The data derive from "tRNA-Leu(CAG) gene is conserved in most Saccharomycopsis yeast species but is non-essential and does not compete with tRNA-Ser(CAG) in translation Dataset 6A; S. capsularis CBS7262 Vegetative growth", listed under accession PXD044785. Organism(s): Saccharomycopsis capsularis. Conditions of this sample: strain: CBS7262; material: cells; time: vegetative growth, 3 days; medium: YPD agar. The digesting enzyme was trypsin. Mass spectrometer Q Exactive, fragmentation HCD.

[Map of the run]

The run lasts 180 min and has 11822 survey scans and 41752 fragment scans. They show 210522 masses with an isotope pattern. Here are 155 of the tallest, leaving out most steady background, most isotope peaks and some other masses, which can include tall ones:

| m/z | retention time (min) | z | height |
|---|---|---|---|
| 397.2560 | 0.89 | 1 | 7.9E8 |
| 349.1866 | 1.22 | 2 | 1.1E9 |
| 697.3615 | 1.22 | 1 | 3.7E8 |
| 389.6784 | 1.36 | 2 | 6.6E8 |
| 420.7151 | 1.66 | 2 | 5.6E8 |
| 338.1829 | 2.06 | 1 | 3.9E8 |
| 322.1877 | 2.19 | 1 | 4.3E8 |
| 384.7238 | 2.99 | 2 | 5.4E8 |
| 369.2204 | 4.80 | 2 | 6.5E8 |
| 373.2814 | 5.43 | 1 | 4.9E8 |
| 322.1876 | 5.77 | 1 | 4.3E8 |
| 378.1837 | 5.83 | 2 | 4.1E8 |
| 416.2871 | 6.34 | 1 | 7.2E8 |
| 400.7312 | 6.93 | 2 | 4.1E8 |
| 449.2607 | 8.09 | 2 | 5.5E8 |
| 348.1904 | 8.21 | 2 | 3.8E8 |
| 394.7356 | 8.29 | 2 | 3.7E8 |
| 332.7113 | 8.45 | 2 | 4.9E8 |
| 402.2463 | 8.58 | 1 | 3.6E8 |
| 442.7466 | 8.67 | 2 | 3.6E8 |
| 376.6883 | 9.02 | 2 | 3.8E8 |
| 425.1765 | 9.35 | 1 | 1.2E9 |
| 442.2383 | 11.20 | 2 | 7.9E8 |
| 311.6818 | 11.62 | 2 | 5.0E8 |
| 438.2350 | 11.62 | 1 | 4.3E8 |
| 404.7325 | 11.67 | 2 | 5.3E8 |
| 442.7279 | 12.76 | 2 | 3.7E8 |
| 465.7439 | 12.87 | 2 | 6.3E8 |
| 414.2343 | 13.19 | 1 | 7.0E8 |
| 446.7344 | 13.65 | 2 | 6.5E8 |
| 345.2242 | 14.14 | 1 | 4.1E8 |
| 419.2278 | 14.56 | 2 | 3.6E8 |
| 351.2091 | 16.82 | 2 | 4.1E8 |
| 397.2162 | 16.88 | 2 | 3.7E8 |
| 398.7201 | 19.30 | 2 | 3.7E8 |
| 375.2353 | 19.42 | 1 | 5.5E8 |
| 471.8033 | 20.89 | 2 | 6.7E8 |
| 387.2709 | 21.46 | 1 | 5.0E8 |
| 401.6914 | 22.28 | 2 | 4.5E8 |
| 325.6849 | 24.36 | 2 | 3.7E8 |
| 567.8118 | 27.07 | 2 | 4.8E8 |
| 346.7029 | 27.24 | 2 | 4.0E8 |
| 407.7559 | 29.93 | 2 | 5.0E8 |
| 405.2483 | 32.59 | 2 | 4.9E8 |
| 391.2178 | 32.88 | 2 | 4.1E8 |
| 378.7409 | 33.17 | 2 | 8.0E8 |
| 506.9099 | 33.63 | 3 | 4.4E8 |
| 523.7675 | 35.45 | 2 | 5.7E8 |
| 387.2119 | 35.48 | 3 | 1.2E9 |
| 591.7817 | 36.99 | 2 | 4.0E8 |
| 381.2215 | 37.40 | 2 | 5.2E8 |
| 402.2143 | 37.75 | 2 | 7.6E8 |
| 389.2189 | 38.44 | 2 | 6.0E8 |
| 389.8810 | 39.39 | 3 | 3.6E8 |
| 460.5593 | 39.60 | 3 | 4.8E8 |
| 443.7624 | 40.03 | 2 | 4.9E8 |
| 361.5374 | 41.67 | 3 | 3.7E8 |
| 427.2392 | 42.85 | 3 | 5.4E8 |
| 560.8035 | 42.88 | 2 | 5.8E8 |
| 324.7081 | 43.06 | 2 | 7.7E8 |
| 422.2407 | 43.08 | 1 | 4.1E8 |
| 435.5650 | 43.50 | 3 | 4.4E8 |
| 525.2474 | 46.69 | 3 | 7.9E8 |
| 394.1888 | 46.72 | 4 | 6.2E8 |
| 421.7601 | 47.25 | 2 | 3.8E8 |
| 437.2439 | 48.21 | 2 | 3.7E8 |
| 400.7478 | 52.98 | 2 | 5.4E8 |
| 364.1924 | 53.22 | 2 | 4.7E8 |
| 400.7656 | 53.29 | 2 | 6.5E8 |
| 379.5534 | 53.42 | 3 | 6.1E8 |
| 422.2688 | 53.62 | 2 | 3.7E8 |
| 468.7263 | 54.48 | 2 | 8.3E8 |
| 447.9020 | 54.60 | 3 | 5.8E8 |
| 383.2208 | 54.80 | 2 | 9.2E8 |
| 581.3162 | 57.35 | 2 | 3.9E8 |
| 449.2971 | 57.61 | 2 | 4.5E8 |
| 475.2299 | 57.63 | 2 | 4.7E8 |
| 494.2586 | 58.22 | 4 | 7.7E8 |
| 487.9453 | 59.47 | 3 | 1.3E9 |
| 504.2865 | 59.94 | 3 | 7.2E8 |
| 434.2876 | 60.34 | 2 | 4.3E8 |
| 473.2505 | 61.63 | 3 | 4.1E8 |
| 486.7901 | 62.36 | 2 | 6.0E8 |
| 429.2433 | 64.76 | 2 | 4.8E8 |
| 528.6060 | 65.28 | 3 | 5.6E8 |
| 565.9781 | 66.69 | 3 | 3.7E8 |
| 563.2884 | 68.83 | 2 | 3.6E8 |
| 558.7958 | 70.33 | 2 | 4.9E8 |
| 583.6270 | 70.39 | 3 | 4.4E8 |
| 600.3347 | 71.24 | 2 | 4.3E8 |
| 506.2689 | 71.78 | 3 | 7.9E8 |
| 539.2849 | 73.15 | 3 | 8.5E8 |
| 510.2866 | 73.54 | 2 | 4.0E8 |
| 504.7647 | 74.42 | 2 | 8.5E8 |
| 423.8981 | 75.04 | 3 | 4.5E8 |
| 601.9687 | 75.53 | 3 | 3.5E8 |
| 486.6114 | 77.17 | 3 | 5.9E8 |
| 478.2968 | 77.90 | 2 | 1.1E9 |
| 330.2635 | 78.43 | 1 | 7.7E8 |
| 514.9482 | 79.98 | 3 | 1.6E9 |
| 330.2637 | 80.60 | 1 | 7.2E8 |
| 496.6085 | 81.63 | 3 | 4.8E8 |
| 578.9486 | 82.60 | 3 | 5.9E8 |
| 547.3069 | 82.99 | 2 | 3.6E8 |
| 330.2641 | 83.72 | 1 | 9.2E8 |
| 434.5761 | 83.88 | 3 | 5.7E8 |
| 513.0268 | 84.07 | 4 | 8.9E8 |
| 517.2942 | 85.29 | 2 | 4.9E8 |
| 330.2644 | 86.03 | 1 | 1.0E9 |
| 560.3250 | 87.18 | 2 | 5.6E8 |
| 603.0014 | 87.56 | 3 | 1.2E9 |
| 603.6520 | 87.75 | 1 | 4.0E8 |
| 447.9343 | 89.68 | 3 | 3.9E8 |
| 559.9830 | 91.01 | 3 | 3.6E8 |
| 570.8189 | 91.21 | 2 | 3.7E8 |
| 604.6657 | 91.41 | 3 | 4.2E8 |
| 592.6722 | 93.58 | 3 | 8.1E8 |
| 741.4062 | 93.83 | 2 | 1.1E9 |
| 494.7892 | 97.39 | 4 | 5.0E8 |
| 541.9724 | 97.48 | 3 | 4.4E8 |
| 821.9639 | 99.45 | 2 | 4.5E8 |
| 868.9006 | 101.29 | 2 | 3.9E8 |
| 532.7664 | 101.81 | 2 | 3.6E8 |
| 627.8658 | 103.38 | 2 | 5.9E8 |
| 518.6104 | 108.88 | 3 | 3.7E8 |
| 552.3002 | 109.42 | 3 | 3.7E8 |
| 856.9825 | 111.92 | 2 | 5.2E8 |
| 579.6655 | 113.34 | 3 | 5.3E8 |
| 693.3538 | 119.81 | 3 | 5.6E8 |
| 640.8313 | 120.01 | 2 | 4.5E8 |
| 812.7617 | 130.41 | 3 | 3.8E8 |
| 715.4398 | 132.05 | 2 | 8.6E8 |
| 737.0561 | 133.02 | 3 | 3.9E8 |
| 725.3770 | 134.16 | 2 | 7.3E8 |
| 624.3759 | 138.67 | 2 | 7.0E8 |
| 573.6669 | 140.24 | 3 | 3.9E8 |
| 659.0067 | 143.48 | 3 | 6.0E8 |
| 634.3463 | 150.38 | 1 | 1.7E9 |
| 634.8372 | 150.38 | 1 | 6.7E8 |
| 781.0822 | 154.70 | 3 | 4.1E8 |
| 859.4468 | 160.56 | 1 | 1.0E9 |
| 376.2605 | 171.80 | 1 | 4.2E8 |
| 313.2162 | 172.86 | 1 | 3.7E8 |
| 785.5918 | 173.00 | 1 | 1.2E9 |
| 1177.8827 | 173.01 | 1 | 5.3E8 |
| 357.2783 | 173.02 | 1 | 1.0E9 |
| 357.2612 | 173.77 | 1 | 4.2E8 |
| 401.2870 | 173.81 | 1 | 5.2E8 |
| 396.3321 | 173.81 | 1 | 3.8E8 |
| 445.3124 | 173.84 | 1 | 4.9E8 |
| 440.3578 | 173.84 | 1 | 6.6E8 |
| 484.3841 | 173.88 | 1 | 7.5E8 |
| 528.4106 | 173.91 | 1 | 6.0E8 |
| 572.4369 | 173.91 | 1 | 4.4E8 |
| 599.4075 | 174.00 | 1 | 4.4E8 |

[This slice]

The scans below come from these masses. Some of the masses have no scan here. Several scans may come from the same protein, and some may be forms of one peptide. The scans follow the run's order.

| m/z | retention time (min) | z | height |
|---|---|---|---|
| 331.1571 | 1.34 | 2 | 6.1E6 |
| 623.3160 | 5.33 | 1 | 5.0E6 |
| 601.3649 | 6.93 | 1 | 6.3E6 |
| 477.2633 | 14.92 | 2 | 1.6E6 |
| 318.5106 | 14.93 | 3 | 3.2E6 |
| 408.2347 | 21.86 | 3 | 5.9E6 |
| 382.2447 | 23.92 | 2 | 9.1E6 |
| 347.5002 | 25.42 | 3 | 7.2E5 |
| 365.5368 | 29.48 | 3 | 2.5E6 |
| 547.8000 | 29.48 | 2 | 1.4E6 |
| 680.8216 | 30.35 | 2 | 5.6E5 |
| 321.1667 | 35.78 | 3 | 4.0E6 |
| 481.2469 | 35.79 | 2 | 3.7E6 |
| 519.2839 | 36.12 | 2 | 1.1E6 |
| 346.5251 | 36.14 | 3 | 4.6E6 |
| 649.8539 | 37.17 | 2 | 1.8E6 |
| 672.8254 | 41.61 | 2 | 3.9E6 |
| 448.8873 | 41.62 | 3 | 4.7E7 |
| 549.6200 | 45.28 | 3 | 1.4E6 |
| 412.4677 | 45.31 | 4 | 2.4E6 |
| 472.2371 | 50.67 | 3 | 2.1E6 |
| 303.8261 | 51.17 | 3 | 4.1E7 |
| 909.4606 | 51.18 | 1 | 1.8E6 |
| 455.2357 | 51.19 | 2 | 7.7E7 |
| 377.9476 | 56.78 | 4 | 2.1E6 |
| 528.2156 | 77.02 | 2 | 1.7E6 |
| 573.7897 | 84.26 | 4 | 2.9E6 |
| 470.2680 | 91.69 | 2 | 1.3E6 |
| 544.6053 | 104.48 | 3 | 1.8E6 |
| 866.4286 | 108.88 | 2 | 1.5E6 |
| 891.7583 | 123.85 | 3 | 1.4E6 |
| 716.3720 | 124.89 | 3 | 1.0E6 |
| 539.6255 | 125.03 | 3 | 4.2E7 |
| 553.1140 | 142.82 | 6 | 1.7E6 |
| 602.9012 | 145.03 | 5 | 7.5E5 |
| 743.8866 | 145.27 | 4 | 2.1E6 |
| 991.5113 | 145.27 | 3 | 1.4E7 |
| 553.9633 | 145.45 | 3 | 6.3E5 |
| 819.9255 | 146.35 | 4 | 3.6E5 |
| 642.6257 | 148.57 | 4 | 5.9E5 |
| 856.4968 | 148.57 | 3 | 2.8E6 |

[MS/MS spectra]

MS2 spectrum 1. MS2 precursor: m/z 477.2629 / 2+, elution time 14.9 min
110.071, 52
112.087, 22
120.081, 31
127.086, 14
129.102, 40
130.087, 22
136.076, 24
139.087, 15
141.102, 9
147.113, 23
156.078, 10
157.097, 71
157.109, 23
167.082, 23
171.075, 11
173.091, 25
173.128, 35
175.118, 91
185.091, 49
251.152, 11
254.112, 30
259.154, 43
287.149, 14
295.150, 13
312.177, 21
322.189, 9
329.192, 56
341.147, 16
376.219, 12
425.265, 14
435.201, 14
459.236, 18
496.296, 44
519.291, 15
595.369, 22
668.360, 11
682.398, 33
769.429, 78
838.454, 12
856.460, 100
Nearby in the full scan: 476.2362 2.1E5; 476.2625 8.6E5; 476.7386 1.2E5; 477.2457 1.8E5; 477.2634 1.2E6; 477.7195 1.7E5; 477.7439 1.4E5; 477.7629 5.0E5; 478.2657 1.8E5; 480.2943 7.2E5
Sequence: PSSSVALHR, probability 99%
Fragment annotation:
110.071  immonium H
112.087  immonium R-17
157.097  a2
157.109  y1-18
167.082  b2-18
175.118  y1
185.091  b2
251.152  int LH
254.112  b3-18
295.150  y2-17
312.177  y2
322.189  int ALH
341.147  b4-18
425.265  y3
496.296  y4
595.369  y5
682.398  y6
769.429  y7
838.454  y8-18
856.460  y8

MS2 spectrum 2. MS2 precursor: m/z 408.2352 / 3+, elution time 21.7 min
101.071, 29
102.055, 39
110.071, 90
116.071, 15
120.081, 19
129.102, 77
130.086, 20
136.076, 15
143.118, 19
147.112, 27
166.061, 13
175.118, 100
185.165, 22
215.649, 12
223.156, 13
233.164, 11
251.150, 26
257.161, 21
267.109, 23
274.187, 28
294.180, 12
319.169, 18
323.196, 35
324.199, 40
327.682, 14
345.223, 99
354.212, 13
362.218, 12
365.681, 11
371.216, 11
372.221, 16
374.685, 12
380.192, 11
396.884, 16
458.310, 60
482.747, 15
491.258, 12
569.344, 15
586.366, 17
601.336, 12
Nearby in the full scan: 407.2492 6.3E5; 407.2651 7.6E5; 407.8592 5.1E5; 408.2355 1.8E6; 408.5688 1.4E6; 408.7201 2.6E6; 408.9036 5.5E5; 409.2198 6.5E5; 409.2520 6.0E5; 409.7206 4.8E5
Sequence: KIHEEQLAVR, probability 99%
Fragment annotation:
101.071  immonium Q
102.055  immonium E
110.071  immonium H
175.118  y1
223.156  int IH-28
251.150  int IH
257.161  y2-17
267.109  int HE
274.187  y2
319.169  b5^2
345.223  y3
362.218  b3-17
374.685  b6-17^2
380.192  int IHE
458.310  y4
482.747  y8-17^2
491.258  y8^2
569.344  y5-17
586.366  y5

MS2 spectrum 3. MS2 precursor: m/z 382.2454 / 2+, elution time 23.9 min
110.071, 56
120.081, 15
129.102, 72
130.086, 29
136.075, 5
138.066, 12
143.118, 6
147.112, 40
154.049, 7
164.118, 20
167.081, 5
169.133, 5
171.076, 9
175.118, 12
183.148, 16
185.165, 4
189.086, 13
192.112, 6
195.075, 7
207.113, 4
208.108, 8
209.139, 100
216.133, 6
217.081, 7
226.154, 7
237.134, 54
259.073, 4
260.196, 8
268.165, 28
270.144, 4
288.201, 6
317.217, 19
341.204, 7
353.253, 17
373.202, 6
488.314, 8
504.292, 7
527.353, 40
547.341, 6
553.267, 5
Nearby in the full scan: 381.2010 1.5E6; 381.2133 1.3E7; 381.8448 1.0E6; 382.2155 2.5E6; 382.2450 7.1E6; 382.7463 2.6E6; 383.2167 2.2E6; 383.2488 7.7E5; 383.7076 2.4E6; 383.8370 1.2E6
Sequence: HVPIGIK, probability 95%
Fragment annotation:
110.071  immonium H
129.102  y1-18
130.086  y1-17
147.112  y1
209.139  a2
237.134  b2
260.196  y2
268.165  int PIG
317.217  y3
504.292  b5
527.353  y5

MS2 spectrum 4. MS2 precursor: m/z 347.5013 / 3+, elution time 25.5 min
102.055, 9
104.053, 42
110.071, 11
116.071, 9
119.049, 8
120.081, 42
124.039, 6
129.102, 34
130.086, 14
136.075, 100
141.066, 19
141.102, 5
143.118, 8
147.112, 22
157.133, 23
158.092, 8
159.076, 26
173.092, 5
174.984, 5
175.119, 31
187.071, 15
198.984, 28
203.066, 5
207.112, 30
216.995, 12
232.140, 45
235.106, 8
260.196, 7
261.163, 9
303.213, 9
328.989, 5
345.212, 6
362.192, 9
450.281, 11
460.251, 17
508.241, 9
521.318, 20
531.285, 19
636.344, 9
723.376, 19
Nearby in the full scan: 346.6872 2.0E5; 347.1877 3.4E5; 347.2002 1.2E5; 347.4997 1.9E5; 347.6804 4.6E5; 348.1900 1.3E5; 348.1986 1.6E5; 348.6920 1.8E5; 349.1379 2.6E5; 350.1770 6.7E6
Sequence: MGESDAFKR, probability 90%
Fragment annotation:
102.055  immonium E
104.053  immonium M
120.081  immonium F
158.092  y1-17
175.119  y1
261.163  y4^2
303.213  y2
362.192  y6^2
450.281  y3
521.318  y4
636.344  y5
723.376  y6

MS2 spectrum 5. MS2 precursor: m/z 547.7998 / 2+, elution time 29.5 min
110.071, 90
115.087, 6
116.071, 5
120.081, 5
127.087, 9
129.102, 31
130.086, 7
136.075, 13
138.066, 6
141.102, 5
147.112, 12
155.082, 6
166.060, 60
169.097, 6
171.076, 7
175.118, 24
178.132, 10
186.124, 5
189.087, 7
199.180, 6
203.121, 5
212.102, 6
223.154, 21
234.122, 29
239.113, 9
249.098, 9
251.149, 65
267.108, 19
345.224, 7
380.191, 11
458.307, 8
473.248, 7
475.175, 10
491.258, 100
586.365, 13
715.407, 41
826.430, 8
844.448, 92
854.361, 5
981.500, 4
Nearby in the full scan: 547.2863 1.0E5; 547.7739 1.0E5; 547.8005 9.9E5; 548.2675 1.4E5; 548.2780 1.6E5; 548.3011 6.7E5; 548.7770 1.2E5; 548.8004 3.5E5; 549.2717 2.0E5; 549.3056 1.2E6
Against scan 2, this peptide measures about 128.10 Da lighter. Recurring here: that scan's y1, y3, y4, y5 and y8^2.
Sequence: IHEEQLAVR, probability 99%
Fragment annotation:
110.071  immonium H
175.118  y1
223.154  a2
239.113  int HE-28
249.098  int HE-18
251.149  b2
267.108  int HE
345.224  y3
380.191  b3
458.307  y4
491.258  y8^2
586.365  y5
715.407  y6
844.448  y7
981.500  y8

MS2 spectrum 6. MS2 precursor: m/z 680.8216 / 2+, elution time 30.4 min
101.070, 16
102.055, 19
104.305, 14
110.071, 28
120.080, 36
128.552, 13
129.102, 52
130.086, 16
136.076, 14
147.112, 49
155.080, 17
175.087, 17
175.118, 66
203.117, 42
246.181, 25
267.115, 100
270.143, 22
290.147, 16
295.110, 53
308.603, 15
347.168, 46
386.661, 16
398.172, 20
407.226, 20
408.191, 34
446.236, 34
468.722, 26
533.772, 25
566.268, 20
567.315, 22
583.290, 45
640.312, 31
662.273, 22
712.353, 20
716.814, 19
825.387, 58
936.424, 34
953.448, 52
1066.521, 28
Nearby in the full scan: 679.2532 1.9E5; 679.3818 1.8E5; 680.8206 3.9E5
Sequence: M[Oxidation]FIQNQHVGDR, probability 99%
Fragment annotation:
101.070  immonium Q
110.071  immonium H
120.080  immonium F
175.118  y1
267.115  a2
290.147  y2
295.110  b2
347.168  y3
408.191  b3
446.236  y4
468.722  y8-17^2
533.772  y9^2
566.268  y5-17
583.290  y5
825.387  y7
936.424  y8-17
953.448  y8
1066.521  y9

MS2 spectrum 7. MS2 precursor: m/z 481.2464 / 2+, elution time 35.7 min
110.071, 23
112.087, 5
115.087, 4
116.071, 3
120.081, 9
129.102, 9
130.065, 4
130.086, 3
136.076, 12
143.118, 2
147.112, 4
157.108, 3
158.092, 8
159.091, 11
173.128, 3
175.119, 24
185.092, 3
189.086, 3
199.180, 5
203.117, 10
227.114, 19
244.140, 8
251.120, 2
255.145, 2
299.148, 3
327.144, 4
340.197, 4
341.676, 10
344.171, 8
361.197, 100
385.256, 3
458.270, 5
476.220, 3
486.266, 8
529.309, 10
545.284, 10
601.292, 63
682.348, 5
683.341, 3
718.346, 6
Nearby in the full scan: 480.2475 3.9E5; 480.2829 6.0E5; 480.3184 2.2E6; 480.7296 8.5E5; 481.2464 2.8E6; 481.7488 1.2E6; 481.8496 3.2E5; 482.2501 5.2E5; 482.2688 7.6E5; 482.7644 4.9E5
Sequence: SRLEDWR, probability 98%
Fragment annotation:
112.087  immonium R-17
157.108  y1-18
158.092  y1-17
159.091  immonium W
175.119  y1
227.114  b2-17
244.140  b2
340.197  b3-17
344.171  y2-17
361.197  y2
458.270  a4
476.220  y3
486.266  b4
601.292  b5
718.346  y5

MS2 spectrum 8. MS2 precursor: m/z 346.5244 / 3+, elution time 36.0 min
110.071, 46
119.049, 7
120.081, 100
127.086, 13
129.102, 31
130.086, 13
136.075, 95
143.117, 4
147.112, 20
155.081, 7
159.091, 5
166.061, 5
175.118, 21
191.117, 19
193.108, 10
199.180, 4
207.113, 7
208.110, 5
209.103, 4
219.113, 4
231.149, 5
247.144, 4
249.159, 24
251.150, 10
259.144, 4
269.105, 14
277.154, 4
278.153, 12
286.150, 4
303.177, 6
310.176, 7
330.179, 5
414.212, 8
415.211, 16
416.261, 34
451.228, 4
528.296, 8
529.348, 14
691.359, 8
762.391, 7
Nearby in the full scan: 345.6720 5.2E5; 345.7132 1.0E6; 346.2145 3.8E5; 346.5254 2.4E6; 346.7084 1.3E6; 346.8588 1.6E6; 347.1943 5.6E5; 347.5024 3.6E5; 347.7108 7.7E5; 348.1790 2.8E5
Sequence: KFAYLHMK, probability 99%
Fragment annotation:
110.071  immonium H
120.081  immonium F
129.102  y1-18
130.086  y1-17
136.075  immonium Y
147.112  y1
191.117  int FA-28
208.110  y3^2
219.113  int FA
249.159  int YL-28
251.150  int LH
259.144  b2-17
269.105  int HM
277.154  int YL
278.153  y2
303.177  b5-18^2
330.179  b3-17
414.212  int YLH
415.211  y3
528.296  y4
691.359  y5
762.391  y6

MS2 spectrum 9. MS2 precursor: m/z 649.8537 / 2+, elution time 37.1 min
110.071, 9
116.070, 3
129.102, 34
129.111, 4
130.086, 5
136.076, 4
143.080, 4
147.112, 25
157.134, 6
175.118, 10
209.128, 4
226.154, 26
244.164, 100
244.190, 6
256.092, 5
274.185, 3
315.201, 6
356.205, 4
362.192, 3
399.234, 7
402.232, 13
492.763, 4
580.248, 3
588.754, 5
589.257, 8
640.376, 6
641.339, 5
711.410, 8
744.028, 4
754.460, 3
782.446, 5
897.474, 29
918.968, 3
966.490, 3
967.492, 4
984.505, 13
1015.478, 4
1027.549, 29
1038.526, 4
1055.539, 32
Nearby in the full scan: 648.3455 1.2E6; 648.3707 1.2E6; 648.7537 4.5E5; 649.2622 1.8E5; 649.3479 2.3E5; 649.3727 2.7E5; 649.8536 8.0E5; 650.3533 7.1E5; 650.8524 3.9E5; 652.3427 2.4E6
Sequence: RLEQLAADSAPK, probability 99%
Fragment annotation:
129.102  y1-18
129.111  a1
130.086  y1-17
143.080  int AA
147.112  y1
226.154  y2-18
244.164  y2
315.201  y3
356.205  b6^2
399.234  b3
402.232  y4
640.376  b5
641.339  precursor-17^2
711.410  b6
782.446  b7
897.474  b8
966.490  b9-18
984.505  b9
1027.549  a10
1055.539  b10

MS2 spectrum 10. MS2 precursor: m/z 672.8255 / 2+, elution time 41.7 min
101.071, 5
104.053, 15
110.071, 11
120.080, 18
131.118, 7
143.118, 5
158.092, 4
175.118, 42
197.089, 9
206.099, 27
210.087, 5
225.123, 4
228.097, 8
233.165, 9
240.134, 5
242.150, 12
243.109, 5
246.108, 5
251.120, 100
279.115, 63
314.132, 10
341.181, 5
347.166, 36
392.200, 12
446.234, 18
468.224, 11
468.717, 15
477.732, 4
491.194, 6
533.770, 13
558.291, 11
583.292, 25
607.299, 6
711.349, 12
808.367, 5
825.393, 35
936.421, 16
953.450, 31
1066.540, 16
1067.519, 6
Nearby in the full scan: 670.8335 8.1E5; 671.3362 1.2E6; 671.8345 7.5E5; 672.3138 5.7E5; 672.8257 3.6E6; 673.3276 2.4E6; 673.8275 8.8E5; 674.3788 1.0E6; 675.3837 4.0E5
Against scan 6, the neutral mass is about 15.99 Da lighter. Shared peaks include that scan's y1, y3, y4, y5, y7, y8, y9 and y9^2. Shifted by that mass: that scan's b2 to 279.115, b3 to 392.200.
Sequence: MFIQNQHVGDR, probability 99%
Fragment annotation:
101.071  immonium Q
104.053  immonium M
110.071  immonium H
120.080  immonium F
158.092  y1-17
175.118  y1
242.150  int IQ
243.109  int QN
251.120  a2
279.115  b2
347.166  y3
392.200  b3
446.234  y4
468.224  y8-18^2
468.717  y8-17^2
533.770  y9^2
583.292  y5
711.349  y6
808.367  y7-17
825.393  y7
936.421  y8-17
953.450  y8
1066.540  y9

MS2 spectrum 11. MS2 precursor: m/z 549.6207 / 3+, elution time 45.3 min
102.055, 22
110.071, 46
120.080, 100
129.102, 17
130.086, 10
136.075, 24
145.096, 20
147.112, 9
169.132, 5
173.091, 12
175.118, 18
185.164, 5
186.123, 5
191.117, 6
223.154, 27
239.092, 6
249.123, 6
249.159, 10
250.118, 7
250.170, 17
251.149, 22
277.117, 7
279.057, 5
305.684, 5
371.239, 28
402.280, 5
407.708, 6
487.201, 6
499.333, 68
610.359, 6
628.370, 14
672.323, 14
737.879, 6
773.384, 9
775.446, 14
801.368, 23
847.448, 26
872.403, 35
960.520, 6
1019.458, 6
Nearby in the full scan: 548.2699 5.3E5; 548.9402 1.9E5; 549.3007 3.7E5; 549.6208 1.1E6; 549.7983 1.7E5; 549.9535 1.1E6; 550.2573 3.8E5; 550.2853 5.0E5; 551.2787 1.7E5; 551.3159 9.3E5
Sequence: TAE[Carbamidomethyl]VVDEAFEPVRK, probability 30% / TAEVVD[Carbamidomethyl]EAFEPVRK, probability 25% / TAEVVDE[Carbamidomethyl]AFEPVRK, probability 20%
Localization is not certain.
Fragment annotation (first sequence):
102.055  immonium E
120.080  immonium F
129.102  y1-18
130.086  y1-17
145.096  a2
147.112  y1
173.091  b2
249.123  int FE-28
250.170  y4^2
277.117  int FE
305.684  y5-18^2
402.280  y3
499.333  y4
610.359  y5-18
628.370  y5
672.323  b6
737.879  y12^2
773.384  y13^2
775.446  y6
801.368  b7
872.403  b8
1019.458  b9

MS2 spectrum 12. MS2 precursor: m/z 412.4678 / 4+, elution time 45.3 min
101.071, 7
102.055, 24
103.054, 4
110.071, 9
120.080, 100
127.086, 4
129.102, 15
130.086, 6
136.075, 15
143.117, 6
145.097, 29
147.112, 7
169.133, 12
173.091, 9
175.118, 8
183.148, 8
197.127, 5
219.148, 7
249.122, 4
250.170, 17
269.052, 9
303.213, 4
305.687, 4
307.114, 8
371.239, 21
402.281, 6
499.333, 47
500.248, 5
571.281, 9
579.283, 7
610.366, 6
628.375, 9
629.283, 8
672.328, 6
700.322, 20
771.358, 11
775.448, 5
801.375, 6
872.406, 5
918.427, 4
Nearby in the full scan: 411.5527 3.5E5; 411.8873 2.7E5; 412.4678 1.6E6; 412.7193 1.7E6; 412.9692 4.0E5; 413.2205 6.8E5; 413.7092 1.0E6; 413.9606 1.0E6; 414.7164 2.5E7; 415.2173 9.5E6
Sequence: TAEVVD[Carbamidomethyl]EAFEPVRK, probability 25% / TAE[Carbamidomethyl]VVDEAFEPVRK, probability 25% / TAEVVDE[Carbamidomethyl]AFEPVRK, probability 25%
Localization is not certain.
Fragment annotation (first sequence):
102.055  immonium E
120.080  immonium F
129.102  y1-18
130.086  y1-17
145.097  a2
147.112  y1
169.133  int PV-28
173.091  b2
197.127  int PV
250.170  y4^2
303.213  y2
305.687  y5-18^2
402.281  y3
499.333  y4
610.366  y5-18
628.375  y5
672.328  b6
775.448  y6
872.406  b8

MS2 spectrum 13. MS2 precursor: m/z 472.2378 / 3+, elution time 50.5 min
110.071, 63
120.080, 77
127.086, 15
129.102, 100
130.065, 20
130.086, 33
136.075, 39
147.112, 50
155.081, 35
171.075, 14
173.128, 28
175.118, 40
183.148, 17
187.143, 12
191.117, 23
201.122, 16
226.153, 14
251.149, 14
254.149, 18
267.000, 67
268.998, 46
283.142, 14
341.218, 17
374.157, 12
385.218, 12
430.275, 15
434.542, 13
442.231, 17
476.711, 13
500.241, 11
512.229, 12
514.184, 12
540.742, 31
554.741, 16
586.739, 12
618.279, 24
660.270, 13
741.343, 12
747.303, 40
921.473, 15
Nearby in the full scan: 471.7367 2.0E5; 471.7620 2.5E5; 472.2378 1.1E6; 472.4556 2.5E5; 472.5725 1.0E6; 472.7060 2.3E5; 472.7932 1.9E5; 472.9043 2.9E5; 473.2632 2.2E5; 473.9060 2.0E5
Sequence: LPGVTSISC[Carbamidomethyl]DTHK, probability 90%
Fragment annotation:
110.071  immonium H
129.102  y1-18
130.086  y1-17
147.112  y1
183.148  a2
254.149  int PGV
374.157  y6^2
385.218  y3
434.542  y12^3
500.241  y4
660.270  y5
747.303  y6

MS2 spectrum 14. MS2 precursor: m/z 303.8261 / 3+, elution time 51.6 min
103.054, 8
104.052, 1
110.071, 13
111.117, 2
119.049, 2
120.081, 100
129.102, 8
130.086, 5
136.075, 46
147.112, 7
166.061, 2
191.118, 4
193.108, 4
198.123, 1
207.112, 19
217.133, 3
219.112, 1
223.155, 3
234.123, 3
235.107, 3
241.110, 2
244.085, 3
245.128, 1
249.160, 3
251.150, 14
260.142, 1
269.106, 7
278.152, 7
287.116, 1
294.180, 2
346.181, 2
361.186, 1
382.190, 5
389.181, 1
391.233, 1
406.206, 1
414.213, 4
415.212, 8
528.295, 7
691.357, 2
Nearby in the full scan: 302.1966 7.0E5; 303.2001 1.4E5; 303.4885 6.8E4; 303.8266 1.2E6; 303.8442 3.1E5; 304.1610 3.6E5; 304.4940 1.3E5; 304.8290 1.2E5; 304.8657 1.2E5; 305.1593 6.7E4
Relative to scan 8, the neutral mass is about 128.09 Da lighter. Shared peaks include that scan's y1, y2, y3, y4 and y5.
Sequence: FAYLHMK, probability 99%
Fragment annotation:
104.052  immonium M
110.071  immonium H
120.081  immonium F
129.102  y1-18
130.086  y1-17
136.075  immonium Y
147.112  y1
191.118  a2
207.112  int AY-28
219.112  b2
223.155  int LH-28
235.107  int AY
241.110  int HM-28
251.150  int LH
260.142  y2-18
269.106  int HM
278.152  y2
346.181  y5^2
382.190  int LHM
414.213  int YLH
415.212  y3
528.295  y4
691.357  y5

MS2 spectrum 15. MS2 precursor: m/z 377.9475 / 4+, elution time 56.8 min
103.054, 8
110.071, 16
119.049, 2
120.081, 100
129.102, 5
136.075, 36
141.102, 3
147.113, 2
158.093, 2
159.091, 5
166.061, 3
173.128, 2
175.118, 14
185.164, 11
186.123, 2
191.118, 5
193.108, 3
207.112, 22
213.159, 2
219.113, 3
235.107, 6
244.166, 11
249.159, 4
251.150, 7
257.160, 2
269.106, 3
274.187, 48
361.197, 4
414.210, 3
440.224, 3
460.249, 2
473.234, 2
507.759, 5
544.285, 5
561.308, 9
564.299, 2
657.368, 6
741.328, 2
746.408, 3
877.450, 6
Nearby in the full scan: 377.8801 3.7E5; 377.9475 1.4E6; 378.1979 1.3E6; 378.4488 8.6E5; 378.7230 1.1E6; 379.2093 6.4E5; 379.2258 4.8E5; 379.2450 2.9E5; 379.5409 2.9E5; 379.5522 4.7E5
Relative to scan 14, this peptide measures about 599.30 Da heavier. The peaks in common include scan 14's b2. Shifted by that mass: that scan's y1 to 746.408 (y6 here), y2 to 877.450 (y7 here).
Sequence: FAYLHMKTND[Methyl]VR, probability 75% / FAYLHMK[Methyl]TNDVR, probability 15%
Localization is not certain.
Fragment annotation (first sequence):
110.071  immonium H
120.081  immonium F
136.075  immonium Y
158.093  y1-17
175.118  y1
191.118  a2
207.112  int AY-28
219.113  b2
235.107  int AY
251.150  int LH
257.160  y2-17
269.106  int HM
274.187  y2
414.210  int YLH
473.234  int KTND[Methyl]
507.759  y8^2
564.299  y9^2
746.408  y6
877.450  y7

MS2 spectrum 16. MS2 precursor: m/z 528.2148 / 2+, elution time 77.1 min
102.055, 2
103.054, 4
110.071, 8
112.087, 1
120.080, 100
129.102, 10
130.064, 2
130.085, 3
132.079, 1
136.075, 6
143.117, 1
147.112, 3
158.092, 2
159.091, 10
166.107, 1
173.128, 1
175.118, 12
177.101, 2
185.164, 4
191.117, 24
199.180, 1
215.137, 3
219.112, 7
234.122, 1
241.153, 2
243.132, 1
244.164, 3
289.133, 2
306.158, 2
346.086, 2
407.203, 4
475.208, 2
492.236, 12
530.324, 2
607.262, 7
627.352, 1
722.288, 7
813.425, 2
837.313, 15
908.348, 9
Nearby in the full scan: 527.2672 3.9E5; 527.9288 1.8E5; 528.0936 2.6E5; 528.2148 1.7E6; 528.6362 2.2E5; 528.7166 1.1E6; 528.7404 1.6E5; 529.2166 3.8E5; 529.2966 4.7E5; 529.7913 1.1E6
Sequence: FADDDWMR, probability 99%
Fragment annotation:
112.087  immonium R-17
120.080  immonium F
158.092  y1-17
159.091  immonium W
175.118  y1
191.117  a2
219.112  b2
289.133  y2-17
306.158  y2
346.086  int DDD
475.208  y3-17
492.236  y3
607.262  y4
722.288  y5
837.313  y6
908.348  y7

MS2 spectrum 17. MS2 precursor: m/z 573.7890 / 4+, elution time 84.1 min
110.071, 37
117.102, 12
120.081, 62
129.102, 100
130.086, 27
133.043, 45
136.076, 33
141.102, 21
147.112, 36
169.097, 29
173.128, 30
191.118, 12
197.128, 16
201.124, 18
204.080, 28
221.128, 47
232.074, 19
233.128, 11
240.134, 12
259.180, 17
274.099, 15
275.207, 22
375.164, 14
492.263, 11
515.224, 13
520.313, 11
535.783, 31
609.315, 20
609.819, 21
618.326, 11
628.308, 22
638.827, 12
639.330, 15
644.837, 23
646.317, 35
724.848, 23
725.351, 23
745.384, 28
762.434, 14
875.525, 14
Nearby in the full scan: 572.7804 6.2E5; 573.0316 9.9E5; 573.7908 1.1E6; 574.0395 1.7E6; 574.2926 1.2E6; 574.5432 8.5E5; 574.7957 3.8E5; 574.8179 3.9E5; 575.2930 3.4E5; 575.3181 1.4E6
Sequence: APYGGSLVVC[Carbamidomethyl]AFSGSHQDAIKK, probability 90%
Fragment annotation:
110.071  immonium H
120.081  immonium F
129.102  y1-18
130.086  y1-17
133.043  immonium C(cam)
136.076  immonium Y
141.102  a2
147.112  y1
169.097  b2
173.128  int SL-28
201.124  int SL
204.080  int C[Carbamidomethyl]A-28
232.074  int C[Carbamidomethyl]A
275.207  y2
375.164  int PYGG
492.263  y9^2
515.224  b6-18
535.783  y10^2
609.315  y11^2
609.819  y11^2 M+1
618.326  a7
628.308  b7-18
644.837  y12^2
646.317  b7
724.848  y13^2
725.351  y13^2 M+1
745.384  b8

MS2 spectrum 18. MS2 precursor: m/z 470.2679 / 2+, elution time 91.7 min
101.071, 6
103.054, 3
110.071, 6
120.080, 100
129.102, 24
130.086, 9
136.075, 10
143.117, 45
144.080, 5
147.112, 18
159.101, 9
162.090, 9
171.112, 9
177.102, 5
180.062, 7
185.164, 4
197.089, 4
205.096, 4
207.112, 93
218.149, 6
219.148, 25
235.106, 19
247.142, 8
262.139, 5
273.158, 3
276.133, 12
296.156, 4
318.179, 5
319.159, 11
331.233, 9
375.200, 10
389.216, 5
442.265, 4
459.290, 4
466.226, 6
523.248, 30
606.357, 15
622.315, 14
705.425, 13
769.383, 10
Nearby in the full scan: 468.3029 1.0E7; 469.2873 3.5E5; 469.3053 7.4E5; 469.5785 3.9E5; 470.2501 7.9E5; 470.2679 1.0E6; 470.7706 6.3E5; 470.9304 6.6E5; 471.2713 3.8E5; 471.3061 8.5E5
Sequence: SFVFQLAK, probability 99%
Fragment annotation:
101.071  immonium Q
120.080  immonium F
129.102  y1-18
130.086  y1-17
147.112  y1
207.112  a2
218.149  y2
219.148  int FV-28
235.106  b2
247.142  int FV
276.133  int FQ
331.233  y3
375.200  int VFQ
389.216  int FQL
442.265  y4-17
459.290  y4
606.357  y5
705.425  y6

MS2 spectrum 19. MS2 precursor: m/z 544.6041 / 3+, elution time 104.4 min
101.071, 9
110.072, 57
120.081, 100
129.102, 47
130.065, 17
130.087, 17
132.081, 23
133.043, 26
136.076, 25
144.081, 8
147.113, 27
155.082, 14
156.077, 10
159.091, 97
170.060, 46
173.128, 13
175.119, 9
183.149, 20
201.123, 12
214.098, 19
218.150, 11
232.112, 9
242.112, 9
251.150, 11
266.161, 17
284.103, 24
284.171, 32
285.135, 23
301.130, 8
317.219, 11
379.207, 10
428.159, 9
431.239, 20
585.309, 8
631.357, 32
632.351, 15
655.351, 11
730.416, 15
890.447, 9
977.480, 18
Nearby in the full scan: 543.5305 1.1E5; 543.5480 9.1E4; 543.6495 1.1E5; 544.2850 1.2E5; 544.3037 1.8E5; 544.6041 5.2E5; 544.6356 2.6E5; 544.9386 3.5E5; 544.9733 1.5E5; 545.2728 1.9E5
Sequence: WNSGPLSC[Carbamidomethyl]VSIFHK, probability 99%
Fragment annotation:
110.072  immonium H
120.081  immonium F
129.102  y1-18
130.087  y1-17
133.043  immonium C(cam)
147.113  y1
155.082  int GP
159.091  immonium W
173.128  int LS-28
201.123  int LS
242.112  int SGP
266.161  y2-18
284.103  b2-17
284.171  y2
285.135  int FH
301.130  b2
428.159  b4-17
431.239  y3
585.309  y10-18^2
631.357  y5
730.416  y6
890.447  y7
977.480  y8

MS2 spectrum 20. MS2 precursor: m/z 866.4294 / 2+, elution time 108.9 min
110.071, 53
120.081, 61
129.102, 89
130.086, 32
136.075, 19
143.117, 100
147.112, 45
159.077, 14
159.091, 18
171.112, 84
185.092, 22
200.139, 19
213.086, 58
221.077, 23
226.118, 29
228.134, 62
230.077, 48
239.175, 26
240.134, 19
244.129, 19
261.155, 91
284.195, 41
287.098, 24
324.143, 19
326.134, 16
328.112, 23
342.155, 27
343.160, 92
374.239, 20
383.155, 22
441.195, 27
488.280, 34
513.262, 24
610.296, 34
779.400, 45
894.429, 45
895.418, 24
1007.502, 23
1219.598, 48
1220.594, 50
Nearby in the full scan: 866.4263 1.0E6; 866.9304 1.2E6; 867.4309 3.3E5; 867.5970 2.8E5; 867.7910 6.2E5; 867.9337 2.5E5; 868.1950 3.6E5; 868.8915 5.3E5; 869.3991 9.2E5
Sequence: GLINDPDIDGSFNINK, probability 99%
Fragment annotation:
120.081  immonium F
129.102  y1-18
130.086  y1-17
143.117  a2
147.112  y1
171.112  b2
185.092  int DP-28
200.139  int IN-28
213.086  int DP
228.134  int IN
230.077  int ND
244.129  y2-17
261.155  y2
284.195  b3
328.112  int DPD
343.160  int IND
374.239  y3
441.195  int DPDI
488.280  y4
513.262  b5
610.296  y11^2
779.400  y7
894.429  y8
1007.502  y9
1219.598  y11
1220.594  y11 M+1

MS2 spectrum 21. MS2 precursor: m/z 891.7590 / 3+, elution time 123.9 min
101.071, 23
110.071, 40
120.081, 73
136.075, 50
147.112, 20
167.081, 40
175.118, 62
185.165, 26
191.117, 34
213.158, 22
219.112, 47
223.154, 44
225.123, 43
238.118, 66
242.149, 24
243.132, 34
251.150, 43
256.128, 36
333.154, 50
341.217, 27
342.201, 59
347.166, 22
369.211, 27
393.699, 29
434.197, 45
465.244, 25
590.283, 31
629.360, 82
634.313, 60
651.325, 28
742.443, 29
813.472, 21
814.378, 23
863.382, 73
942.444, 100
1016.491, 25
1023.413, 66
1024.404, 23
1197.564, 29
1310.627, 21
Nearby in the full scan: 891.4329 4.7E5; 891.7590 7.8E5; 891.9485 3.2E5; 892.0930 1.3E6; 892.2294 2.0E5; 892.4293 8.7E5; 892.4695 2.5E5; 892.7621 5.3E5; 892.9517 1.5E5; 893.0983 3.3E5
Sequence: HVIDWYQPSAIVLQC[Carbamidomethyl]GGDSLSGDR, probability 98%
Fragment annotation:
101.071  immonium Q
110.071  immonium H
136.075  immonium Y
175.118  y1
185.165  int VI-28
213.158  int VI
238.118  int PSA-18
242.149  int LQ
256.128  int PSA
341.217  int VLQ
347.166  y3
369.211  int PSAI
434.197  y4
465.244  b4
590.283  b10-18^2
634.313  y6
651.325  b5
814.378  b6
863.382  y9
942.444  b7
1023.413  y10
1197.564  b10

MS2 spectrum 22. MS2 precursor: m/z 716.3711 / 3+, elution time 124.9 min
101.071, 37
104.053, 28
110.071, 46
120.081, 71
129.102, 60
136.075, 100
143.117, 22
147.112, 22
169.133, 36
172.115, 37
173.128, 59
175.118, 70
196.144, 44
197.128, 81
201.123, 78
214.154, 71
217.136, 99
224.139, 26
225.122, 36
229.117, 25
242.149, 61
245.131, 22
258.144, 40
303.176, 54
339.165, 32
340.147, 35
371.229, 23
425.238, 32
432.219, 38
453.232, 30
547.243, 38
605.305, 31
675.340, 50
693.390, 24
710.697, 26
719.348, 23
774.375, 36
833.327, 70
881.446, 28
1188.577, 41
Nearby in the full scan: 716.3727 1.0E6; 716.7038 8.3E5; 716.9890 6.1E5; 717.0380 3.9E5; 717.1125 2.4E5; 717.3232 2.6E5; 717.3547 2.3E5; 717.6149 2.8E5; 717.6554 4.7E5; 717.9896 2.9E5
Sequence: QLDLLQLQEDYIKDEQR, probability 90%
Fragment annotation:
101.071  a1
136.075  immonium Y
175.118  y1
201.123  int LD-28
214.154  a2
224.139  b2-18
225.122  b2-17
229.117  int LD
242.149  b2
303.176  y2
339.165  b3-18
340.147  b3-17
432.219  y3
453.232  b4-17
547.243  y4
675.340  y5
693.390  b6-18
710.697  precursor-17^3
774.375  y12-17^2

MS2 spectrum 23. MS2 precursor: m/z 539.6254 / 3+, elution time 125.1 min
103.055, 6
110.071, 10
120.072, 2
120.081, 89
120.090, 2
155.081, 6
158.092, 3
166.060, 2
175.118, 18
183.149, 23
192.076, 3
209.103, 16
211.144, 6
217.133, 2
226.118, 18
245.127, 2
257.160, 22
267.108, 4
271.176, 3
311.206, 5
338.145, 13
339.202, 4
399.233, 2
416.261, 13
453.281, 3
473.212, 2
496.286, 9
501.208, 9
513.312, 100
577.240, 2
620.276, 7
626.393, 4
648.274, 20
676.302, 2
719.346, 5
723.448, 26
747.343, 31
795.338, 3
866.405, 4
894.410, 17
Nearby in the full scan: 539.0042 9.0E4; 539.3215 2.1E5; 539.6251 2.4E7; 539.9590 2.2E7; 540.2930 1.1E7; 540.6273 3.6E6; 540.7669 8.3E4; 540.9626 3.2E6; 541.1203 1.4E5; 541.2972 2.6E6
Sequence: MMVDEQKKLPAGLR isolated at M+1, probability 85%
Fragment annotation:
158.092  y1-17
175.118  y1
226.118  int PAG
257.160  y5^2
271.176  y2-17
339.202  int LPAG
399.233  y4-17
416.261  y4
496.286  y5-17
513.312  y5
626.393  y6

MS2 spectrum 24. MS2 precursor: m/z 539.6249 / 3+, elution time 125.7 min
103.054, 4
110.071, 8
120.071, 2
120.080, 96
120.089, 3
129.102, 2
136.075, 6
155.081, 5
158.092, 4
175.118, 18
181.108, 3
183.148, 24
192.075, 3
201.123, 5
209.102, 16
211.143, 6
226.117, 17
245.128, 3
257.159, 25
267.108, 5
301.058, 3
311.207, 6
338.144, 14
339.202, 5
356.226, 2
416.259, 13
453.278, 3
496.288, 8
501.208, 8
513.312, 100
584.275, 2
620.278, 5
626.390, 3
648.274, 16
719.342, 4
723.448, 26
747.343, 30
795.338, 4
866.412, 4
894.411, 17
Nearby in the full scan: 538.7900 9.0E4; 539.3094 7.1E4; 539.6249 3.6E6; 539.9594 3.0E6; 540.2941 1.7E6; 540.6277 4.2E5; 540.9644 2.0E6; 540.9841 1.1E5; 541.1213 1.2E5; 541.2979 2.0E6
Sequence: MMVDEQKKLPAGLR isolated at M+1, probability 75%
Fragment annotation:
158.092  y1-17
175.118  y1
226.117  int PAG
257.159  y5^2
339.202  int LPAG
416.259  y4
496.288  y5-17
513.312  y5
626.390  y6

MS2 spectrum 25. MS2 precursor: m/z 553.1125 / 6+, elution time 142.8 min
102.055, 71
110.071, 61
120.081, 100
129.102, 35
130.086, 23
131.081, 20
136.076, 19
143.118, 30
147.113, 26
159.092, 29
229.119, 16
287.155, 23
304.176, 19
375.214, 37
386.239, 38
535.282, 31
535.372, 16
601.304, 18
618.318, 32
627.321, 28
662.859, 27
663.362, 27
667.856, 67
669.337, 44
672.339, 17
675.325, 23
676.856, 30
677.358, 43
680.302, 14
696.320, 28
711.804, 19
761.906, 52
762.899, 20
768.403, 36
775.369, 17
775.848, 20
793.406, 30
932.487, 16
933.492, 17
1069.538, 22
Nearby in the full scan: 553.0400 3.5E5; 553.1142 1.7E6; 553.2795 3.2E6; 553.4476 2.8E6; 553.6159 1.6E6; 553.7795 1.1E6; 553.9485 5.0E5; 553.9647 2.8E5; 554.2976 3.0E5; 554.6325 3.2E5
Sequence: FRAPEALFHPSVLGLESAGIDETTYNSILK plus a calcium ion in place of two protons (+37.947 Da), site not determined, probability 40%
Fragment annotation:
102.055  immonium E
110.071  immonium H
120.081  immonium F
129.102  y1-18
130.086  y1-17
136.076  immonium Y
147.113  y1
287.155  b2-17
304.176  b2
375.214  b3
535.282  b9^2
601.304  b5
618.318  b11-18^2
627.321  b11^2
667.856  b12-18^2
672.339  b6
676.856  b12^2
677.358  b12^2 M+1
696.320  y12^2
761.906  b14^2
768.403  b7-17
775.369  y14^2
932.487  b8
933.492  b8 M+1
1069.538  b9

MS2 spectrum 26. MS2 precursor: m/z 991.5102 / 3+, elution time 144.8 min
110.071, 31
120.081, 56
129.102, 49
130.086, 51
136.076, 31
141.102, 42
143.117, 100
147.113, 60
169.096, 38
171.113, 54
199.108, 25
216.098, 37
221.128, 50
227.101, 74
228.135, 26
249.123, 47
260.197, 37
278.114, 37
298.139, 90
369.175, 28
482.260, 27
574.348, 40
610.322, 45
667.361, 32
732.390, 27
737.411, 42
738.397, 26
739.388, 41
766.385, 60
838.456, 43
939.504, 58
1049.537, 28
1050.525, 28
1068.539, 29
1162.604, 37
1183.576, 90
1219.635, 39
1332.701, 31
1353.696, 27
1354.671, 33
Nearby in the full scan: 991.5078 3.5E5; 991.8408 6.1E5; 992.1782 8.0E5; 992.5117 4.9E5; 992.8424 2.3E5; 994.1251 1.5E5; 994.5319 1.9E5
Sequence: APEALFHPSVLGLESAGIDETTYNSILK, probability 99%
Fragment annotation:
110.071  immonium H
120.081  immonium F
129.102  y1-18
130.086  y1-17
136.076  immonium Y
141.102  a2
143.117  int LG-28
147.113  y1
169.096  b2
171.113  int LG
199.108  int PE-28
216.098  int SAG
227.101  int PE
260.197  y2
278.114  int YN
298.139  b3
369.175  b4
482.260  b5
574.348  y5
610.322  b12^2
737.411  y6
766.385  b7
838.456  y7
939.504  y8
1049.537  b10
1050.525  y9-18
1068.539  y9
1162.604  b11
1183.576  y10
1219.635  b12
1332.701  b13
1353.696  y12

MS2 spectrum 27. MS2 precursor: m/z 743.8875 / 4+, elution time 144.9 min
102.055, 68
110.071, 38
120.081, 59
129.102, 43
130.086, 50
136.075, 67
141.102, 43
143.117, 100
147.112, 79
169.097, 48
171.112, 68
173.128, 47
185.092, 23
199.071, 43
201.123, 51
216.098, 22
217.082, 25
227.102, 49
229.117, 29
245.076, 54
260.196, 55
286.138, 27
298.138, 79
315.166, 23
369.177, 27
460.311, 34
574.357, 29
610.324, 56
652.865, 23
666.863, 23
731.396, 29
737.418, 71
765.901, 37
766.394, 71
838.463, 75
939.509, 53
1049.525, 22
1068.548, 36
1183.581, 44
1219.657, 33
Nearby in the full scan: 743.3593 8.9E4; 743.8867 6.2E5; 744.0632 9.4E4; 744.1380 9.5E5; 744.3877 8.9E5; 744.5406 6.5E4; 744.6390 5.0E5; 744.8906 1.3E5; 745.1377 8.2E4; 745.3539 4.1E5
The same neutral mass as scan 26, at another charge and at about the same time. Shared peaks include scan 26's y1, y2, y5, y6, y7, y8, y9 and y10.
Sequence: APEALFHPSVLGLESAGIDETTYNSILK, probability 99%
Fragment annotation:
102.055  immonium E
110.071  immonium H
120.081  immonium F
129.102  y1-18
130.086  y1-17
136.075  immonium Y
141.102  a2
143.117  int LG-28
147.112  y1
169.097  b2
171.112  int LG
173.128  int SI-28
185.092  int PS
199.071  int ES-18
201.123  int SI
216.098  int SAG
217.082  int ES
227.102  int PE
229.117  int ID
245.076  int DE
260.196  y2
286.138  int GID
298.138  b3
315.166  int NSI
369.177  b4
460.311  y4
574.357  y5
610.324  b12^2
666.863  b13^2
731.396  b14^2
737.418  y6
765.901  b15-18^2
766.394  b7
838.463  y7
939.509  y8
1049.525  b10
1068.548  y9
1183.581  y10
1219.657  b12

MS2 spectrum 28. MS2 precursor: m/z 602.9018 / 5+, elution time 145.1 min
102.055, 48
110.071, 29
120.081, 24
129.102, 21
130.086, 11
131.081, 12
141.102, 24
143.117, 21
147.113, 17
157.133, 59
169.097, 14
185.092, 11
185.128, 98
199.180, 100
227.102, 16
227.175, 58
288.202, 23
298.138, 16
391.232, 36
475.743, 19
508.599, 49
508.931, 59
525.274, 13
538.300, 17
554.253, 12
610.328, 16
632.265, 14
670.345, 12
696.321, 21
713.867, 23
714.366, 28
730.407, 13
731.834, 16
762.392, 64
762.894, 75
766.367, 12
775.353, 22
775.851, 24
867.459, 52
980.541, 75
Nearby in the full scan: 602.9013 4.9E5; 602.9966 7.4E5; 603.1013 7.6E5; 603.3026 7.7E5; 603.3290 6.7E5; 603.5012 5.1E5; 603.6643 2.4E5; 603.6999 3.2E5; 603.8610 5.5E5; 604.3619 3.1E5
Sequence: APEALFHPSVLGLESAGIDETTYNSILK + a potassium ion in place of a proton (+37.956 Da) (site open), probability 40%
Fragment annotation:
102.055  immonium E
110.071  immonium H
120.081  immonium F
129.102  y1-18
130.086  y1-17
141.102  a2
147.113  y1
169.097  b2
298.138  b3
475.743  b9^2
525.274  b10^2
610.328  b12^2
696.321  y12^2
731.834  y13^2
766.367  y14-18^2
775.353  y14^2
775.851  y14^2 M+1

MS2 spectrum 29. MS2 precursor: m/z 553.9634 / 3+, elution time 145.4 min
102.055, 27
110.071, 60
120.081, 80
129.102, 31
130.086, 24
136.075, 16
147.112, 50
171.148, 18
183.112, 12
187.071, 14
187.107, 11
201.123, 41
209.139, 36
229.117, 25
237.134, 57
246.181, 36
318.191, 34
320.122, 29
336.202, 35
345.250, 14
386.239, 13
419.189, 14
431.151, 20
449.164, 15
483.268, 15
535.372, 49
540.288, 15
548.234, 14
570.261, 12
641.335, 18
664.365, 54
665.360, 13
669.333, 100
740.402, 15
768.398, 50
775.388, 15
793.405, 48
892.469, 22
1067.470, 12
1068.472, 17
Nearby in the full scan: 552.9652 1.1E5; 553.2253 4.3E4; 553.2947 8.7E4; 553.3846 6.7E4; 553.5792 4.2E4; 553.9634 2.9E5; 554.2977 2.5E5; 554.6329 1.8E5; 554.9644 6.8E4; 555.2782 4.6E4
Sequence: not identified

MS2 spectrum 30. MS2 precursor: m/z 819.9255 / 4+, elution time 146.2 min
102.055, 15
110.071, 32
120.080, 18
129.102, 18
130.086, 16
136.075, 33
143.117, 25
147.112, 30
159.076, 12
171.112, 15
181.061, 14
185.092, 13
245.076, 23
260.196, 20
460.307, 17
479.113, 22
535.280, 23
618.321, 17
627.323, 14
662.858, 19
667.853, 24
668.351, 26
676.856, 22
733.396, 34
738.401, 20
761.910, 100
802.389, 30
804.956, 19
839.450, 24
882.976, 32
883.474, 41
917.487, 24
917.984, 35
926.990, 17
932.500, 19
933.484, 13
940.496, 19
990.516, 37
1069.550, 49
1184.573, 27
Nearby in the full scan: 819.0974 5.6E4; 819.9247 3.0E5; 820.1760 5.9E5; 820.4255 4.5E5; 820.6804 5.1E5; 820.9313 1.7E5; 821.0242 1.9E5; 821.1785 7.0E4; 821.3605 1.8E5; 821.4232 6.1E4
Relative to scan 27, this peptide measures about 304.15 Da heavier. Recurring here: scan 27's y1, y2 and y4.
Sequence: FRAPEALFHPSVLGLESAGIDETTYN[Deamidated]SILK, probability 95%
Fragment annotation:
102.055  immonium E
110.071  immonium H
120.080  immonium F
129.102  y1-18
130.086  y1-17
136.075  immonium Y
143.117  int LG-28
147.112  y1
159.076  int SA
171.112  int LG
185.092  int PS
245.076  int DE
260.196  y2
460.307  y4
535.280  b9^2
618.321  b11-18^2
627.323  b11^2
667.853  b12-18^2
668.351  b12-17^2
676.856  b12^2
733.396  b13^2
738.401  y6
761.910  b14^2
839.450  y7
882.976  b16^2
883.474  b16^2 M+1
917.487  b17-18^2
917.984  b17-17^2
932.500  b8
940.496  y8
990.516  b19^2
1069.550  b9
1184.573  y10

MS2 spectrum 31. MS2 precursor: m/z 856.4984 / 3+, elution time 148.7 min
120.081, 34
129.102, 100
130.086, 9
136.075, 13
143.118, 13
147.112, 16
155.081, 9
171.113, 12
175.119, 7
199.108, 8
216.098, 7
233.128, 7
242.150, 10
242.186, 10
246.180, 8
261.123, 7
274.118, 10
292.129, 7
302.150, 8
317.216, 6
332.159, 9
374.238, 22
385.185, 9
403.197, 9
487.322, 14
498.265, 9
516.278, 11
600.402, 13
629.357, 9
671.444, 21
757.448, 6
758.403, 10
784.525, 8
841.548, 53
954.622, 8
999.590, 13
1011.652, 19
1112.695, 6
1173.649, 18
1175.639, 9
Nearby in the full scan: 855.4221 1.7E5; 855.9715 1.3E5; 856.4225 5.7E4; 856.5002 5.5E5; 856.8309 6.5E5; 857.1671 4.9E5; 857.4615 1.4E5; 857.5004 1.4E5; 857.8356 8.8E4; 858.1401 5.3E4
Sequence: IKPGFTLIEPTSGNTGIGLALLGAVK, probability 99%
Fragment annotation:
120.081  immonium F
129.102  y1-18
130.086  y1-17
143.118  int GI-28
147.112  y1
155.081  int PG
171.113  int GI
199.108  int PT
216.098  int NT
242.150  int GLA
242.186  b2
246.180  y2
302.150  int PGF
317.216  y3
374.238  y4
403.197  int PGFT
487.322  y5
516.278  int PGFTL
600.402  y6
671.444  y7
757.448  b7
784.525  y8
841.548  y9
954.622  y10
999.590  b9
1011.652  y11
1112.695  y12

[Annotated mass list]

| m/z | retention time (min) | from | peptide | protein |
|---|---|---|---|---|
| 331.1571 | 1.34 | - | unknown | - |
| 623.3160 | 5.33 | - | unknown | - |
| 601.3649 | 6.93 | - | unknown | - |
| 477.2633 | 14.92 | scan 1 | PSSSVALHR | 26S proteasome regulatory subunit 6B homolog (A0AAV5QKA2) |
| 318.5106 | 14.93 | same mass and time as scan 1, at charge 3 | PSSSVALHR | 26S proteasome regulatory subunit 6B homolog (A0AAV5QKA2) |
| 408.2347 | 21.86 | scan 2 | KIHEEQLAVR | C-22 sterol desaturase ERG5 (A0AAV5QTV5) |
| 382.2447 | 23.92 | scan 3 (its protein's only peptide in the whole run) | HVPIGIK | rRNA-processing protein (A0AAV5QSY8) (rests on one peptide) |
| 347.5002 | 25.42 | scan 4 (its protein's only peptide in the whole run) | MGESDAFKR | Mitochondrial import inner membrane translocase subunit TIM44 (A0AAV5QV58) (rests on one peptide) |
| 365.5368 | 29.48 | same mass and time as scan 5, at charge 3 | IHEEQLAVR | C-22 sterol desaturase ERG5 (A0AAV5QTV5) |
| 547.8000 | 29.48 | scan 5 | IHEEQLAVR | C-22 sterol desaturase ERG5 (A0AAV5QTV5) |
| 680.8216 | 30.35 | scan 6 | M[Oxidation]FIQNQHVGDR | Phospho-2-dehydro-3-deoxyheptonate aldolase (A0AAV5QEU8) |
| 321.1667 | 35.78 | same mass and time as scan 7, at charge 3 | SRLEDWR | Phospho-2-dehydro-3-deoxyheptonate aldolase (A0AAV5QEU8) |
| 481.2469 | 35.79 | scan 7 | SRLEDWR | Phospho-2-dehydro-3-deoxyheptonate aldolase (A0AAV5QEU8) |
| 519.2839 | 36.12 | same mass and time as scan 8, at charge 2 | KFAYLHMK | Ribosomal 60S subunit protein L31A (A0AAV5QG42) |
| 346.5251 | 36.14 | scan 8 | KFAYLHMK | Ribosomal 60S subunit protein L31A (A0AAV5QG42) |
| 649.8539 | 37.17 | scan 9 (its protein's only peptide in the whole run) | RLEQLAADSAPK | Tma46 protein (A0AAV5QL72) (rests on one peptide) |
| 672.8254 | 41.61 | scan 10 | MFIQNQHVGDR | Phospho-2-dehydro-3-deoxyheptonate aldolase (A0AAV5QEU8) |
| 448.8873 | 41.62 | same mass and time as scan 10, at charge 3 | MFIQNQHVGDR | Phospho-2-dehydro-3-deoxyheptonate aldolase (A0AAV5QEU8) |
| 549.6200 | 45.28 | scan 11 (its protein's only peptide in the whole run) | TAE[Carbamidomethyl]VVDEAFEPVRK (only a guess) | Mitochondrial import inner membrane translocase subunit TIM44 (A0AAV5QV58), if the peptide is right (rests on one peptide) |
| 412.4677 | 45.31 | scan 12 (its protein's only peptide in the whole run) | TAEVVD[Carbamidomethyl]EAFEPVRK (only a guess) | Mitochondrial import inner membrane translocase subunit TIM44 (A0AAV5QV58), if the peptide is right (rests on one peptide) |
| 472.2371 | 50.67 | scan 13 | LPGVTSISC[Carbamidomethyl]DTHK | sphinganine-1-phosphate aldolase (A0AAV5QN70) |
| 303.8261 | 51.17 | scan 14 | FAYLHMK | Ribosomal 60S subunit protein L31A (A0AAV5QG42) |
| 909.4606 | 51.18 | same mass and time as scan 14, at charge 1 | FAYLHMK | Ribosomal 60S subunit protein L31A (A0AAV5QG42) |
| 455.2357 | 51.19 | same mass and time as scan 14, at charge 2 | FAYLHMK | Ribosomal 60S subunit protein L31A (A0AAV5QG42) |
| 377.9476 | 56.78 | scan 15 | FAYLHMKTND[Methyl]VR (site uncertain) | Ribosomal 60S subunit protein L31A (A0AAV5QG42) |
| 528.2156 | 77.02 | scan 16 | FADDDWMR | Cystathionine beta-synthase (A0AAV5QJG8) |
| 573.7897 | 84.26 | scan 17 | APYGGSLVVC[Carbamidomethyl]AFSGSHQDAIKK | 2-isopropylmalate synthase (A0AAV5QEN4) |
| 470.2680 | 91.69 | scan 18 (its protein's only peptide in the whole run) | SFVFQLAK | 1-phosphatidylinositol 4-kinase (A0AAV5QG88) (rests on one peptide) |
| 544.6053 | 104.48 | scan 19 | WNSGPLSC[Carbamidomethyl]VSIFHK | C-22 sterol desaturase ERG5 (A0AAV5QTV5) |
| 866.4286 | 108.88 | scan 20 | GLINDPDIDGSFNINK | Phospho-2-dehydro-3-deoxyheptonate aldolase (A0AAV5QEU8) |
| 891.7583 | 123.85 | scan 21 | HVIDWYQPSAIVLQC[Carbamidomethyl]GGDSLSGDR | Histone deacetylase (A0AAV5QSG5) |
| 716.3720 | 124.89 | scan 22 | QLDLLQLQEDYIKDEQR | 26S proteasome regulatory subunit 6B homolog (A0AAV5QKA2) |
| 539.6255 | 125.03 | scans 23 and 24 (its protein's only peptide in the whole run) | MMVDEQKKLPAGLR isolated at M+1 | Elg1 protein (A0AAV5QHH7) (rests on one peptide) |
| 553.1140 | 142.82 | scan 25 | FRAPEALFHPSVLGLESAGIDETTYNSILK, carrying a calcium ion in place of two protons (+37.947 Da) at an undetermined site (only a guess) | act1, if the peptide is right |
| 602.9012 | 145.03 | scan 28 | APEALFHPSVLGLESAGIDETTYNSILK with a potassium ion in place of a proton (+37.956 Da); the site is not settled (only a guess) | act1, if the peptide is right |
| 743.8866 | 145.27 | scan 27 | APEALFHPSVLGLESAGIDETTYNSILK | act1 |
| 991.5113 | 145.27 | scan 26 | APEALFHPSVLGLESAGIDETTYNSILK | act1 |
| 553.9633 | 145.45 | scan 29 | unknown | - |
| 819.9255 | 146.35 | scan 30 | FRAPEALFHPSVLGLESAGIDETTYN[Deamidated]SILK | act1 |
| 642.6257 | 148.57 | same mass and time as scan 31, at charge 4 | IKPGFTLIEPTSGNTGIGLALLGAVK | Cystathionine beta-synthase (A0AAV5QJG8) |
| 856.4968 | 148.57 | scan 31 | IKPGFTLIEPTSGNTGIGLALLGAVK | Cystathionine beta-synthase (A0AAV5QJG8) |

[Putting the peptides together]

- Scans 1 and 22: 2 peptides of 26S proteasome regulatory subunit 6B homolog (DASC09_022600, A0AAV5QKA2, Saccharomycopsis crataegensis). These scans cover residues 52-68 and 128-136 of its 423 residues.
- Scans 2, 5 and 19: 3 peptides of C-22 sterol desaturase ERG5 (DASC09_054930, A0AAV5QTV5, Saccharomycopsis crataegensis). These scans cover residues 86-99 and 346-355 of its 526 residues.
- Scans 6, 7, 10 and 20: 3 peptides of Phospho-2-dehydro-3-deoxyheptonate aldolase (DASC09_002700, A0AAV5QEU8, Saccharomycopsis crataegensis). These scans cover residues 7-24 and 121-136 of its 374 residues.
- Scans 8, 14 and 15: 3 peptides of Ribosomal 60S subunit protein L31A (DASC09_009320, A0AAV5QG42, Saccharomycopsis crataegensis). These scans cover residues 42-54 of its 118 residues.
- Scans 16 and 31: 2 peptides of Cystathionine beta-synthase (DASC09_020820, A0AAV5QJG8, Saccharomycopsis crataegensis). These scans cover residues 68-93 and 320-327 of its 492 residues.
- Scans 26, 27 and 30: 2 peptides of Actin (act1, Q9P3W8, Saccharomycopsis capsularis). These scans cover residues 223-252 of its 326 residues. Scans 25 and 28 may belong here too.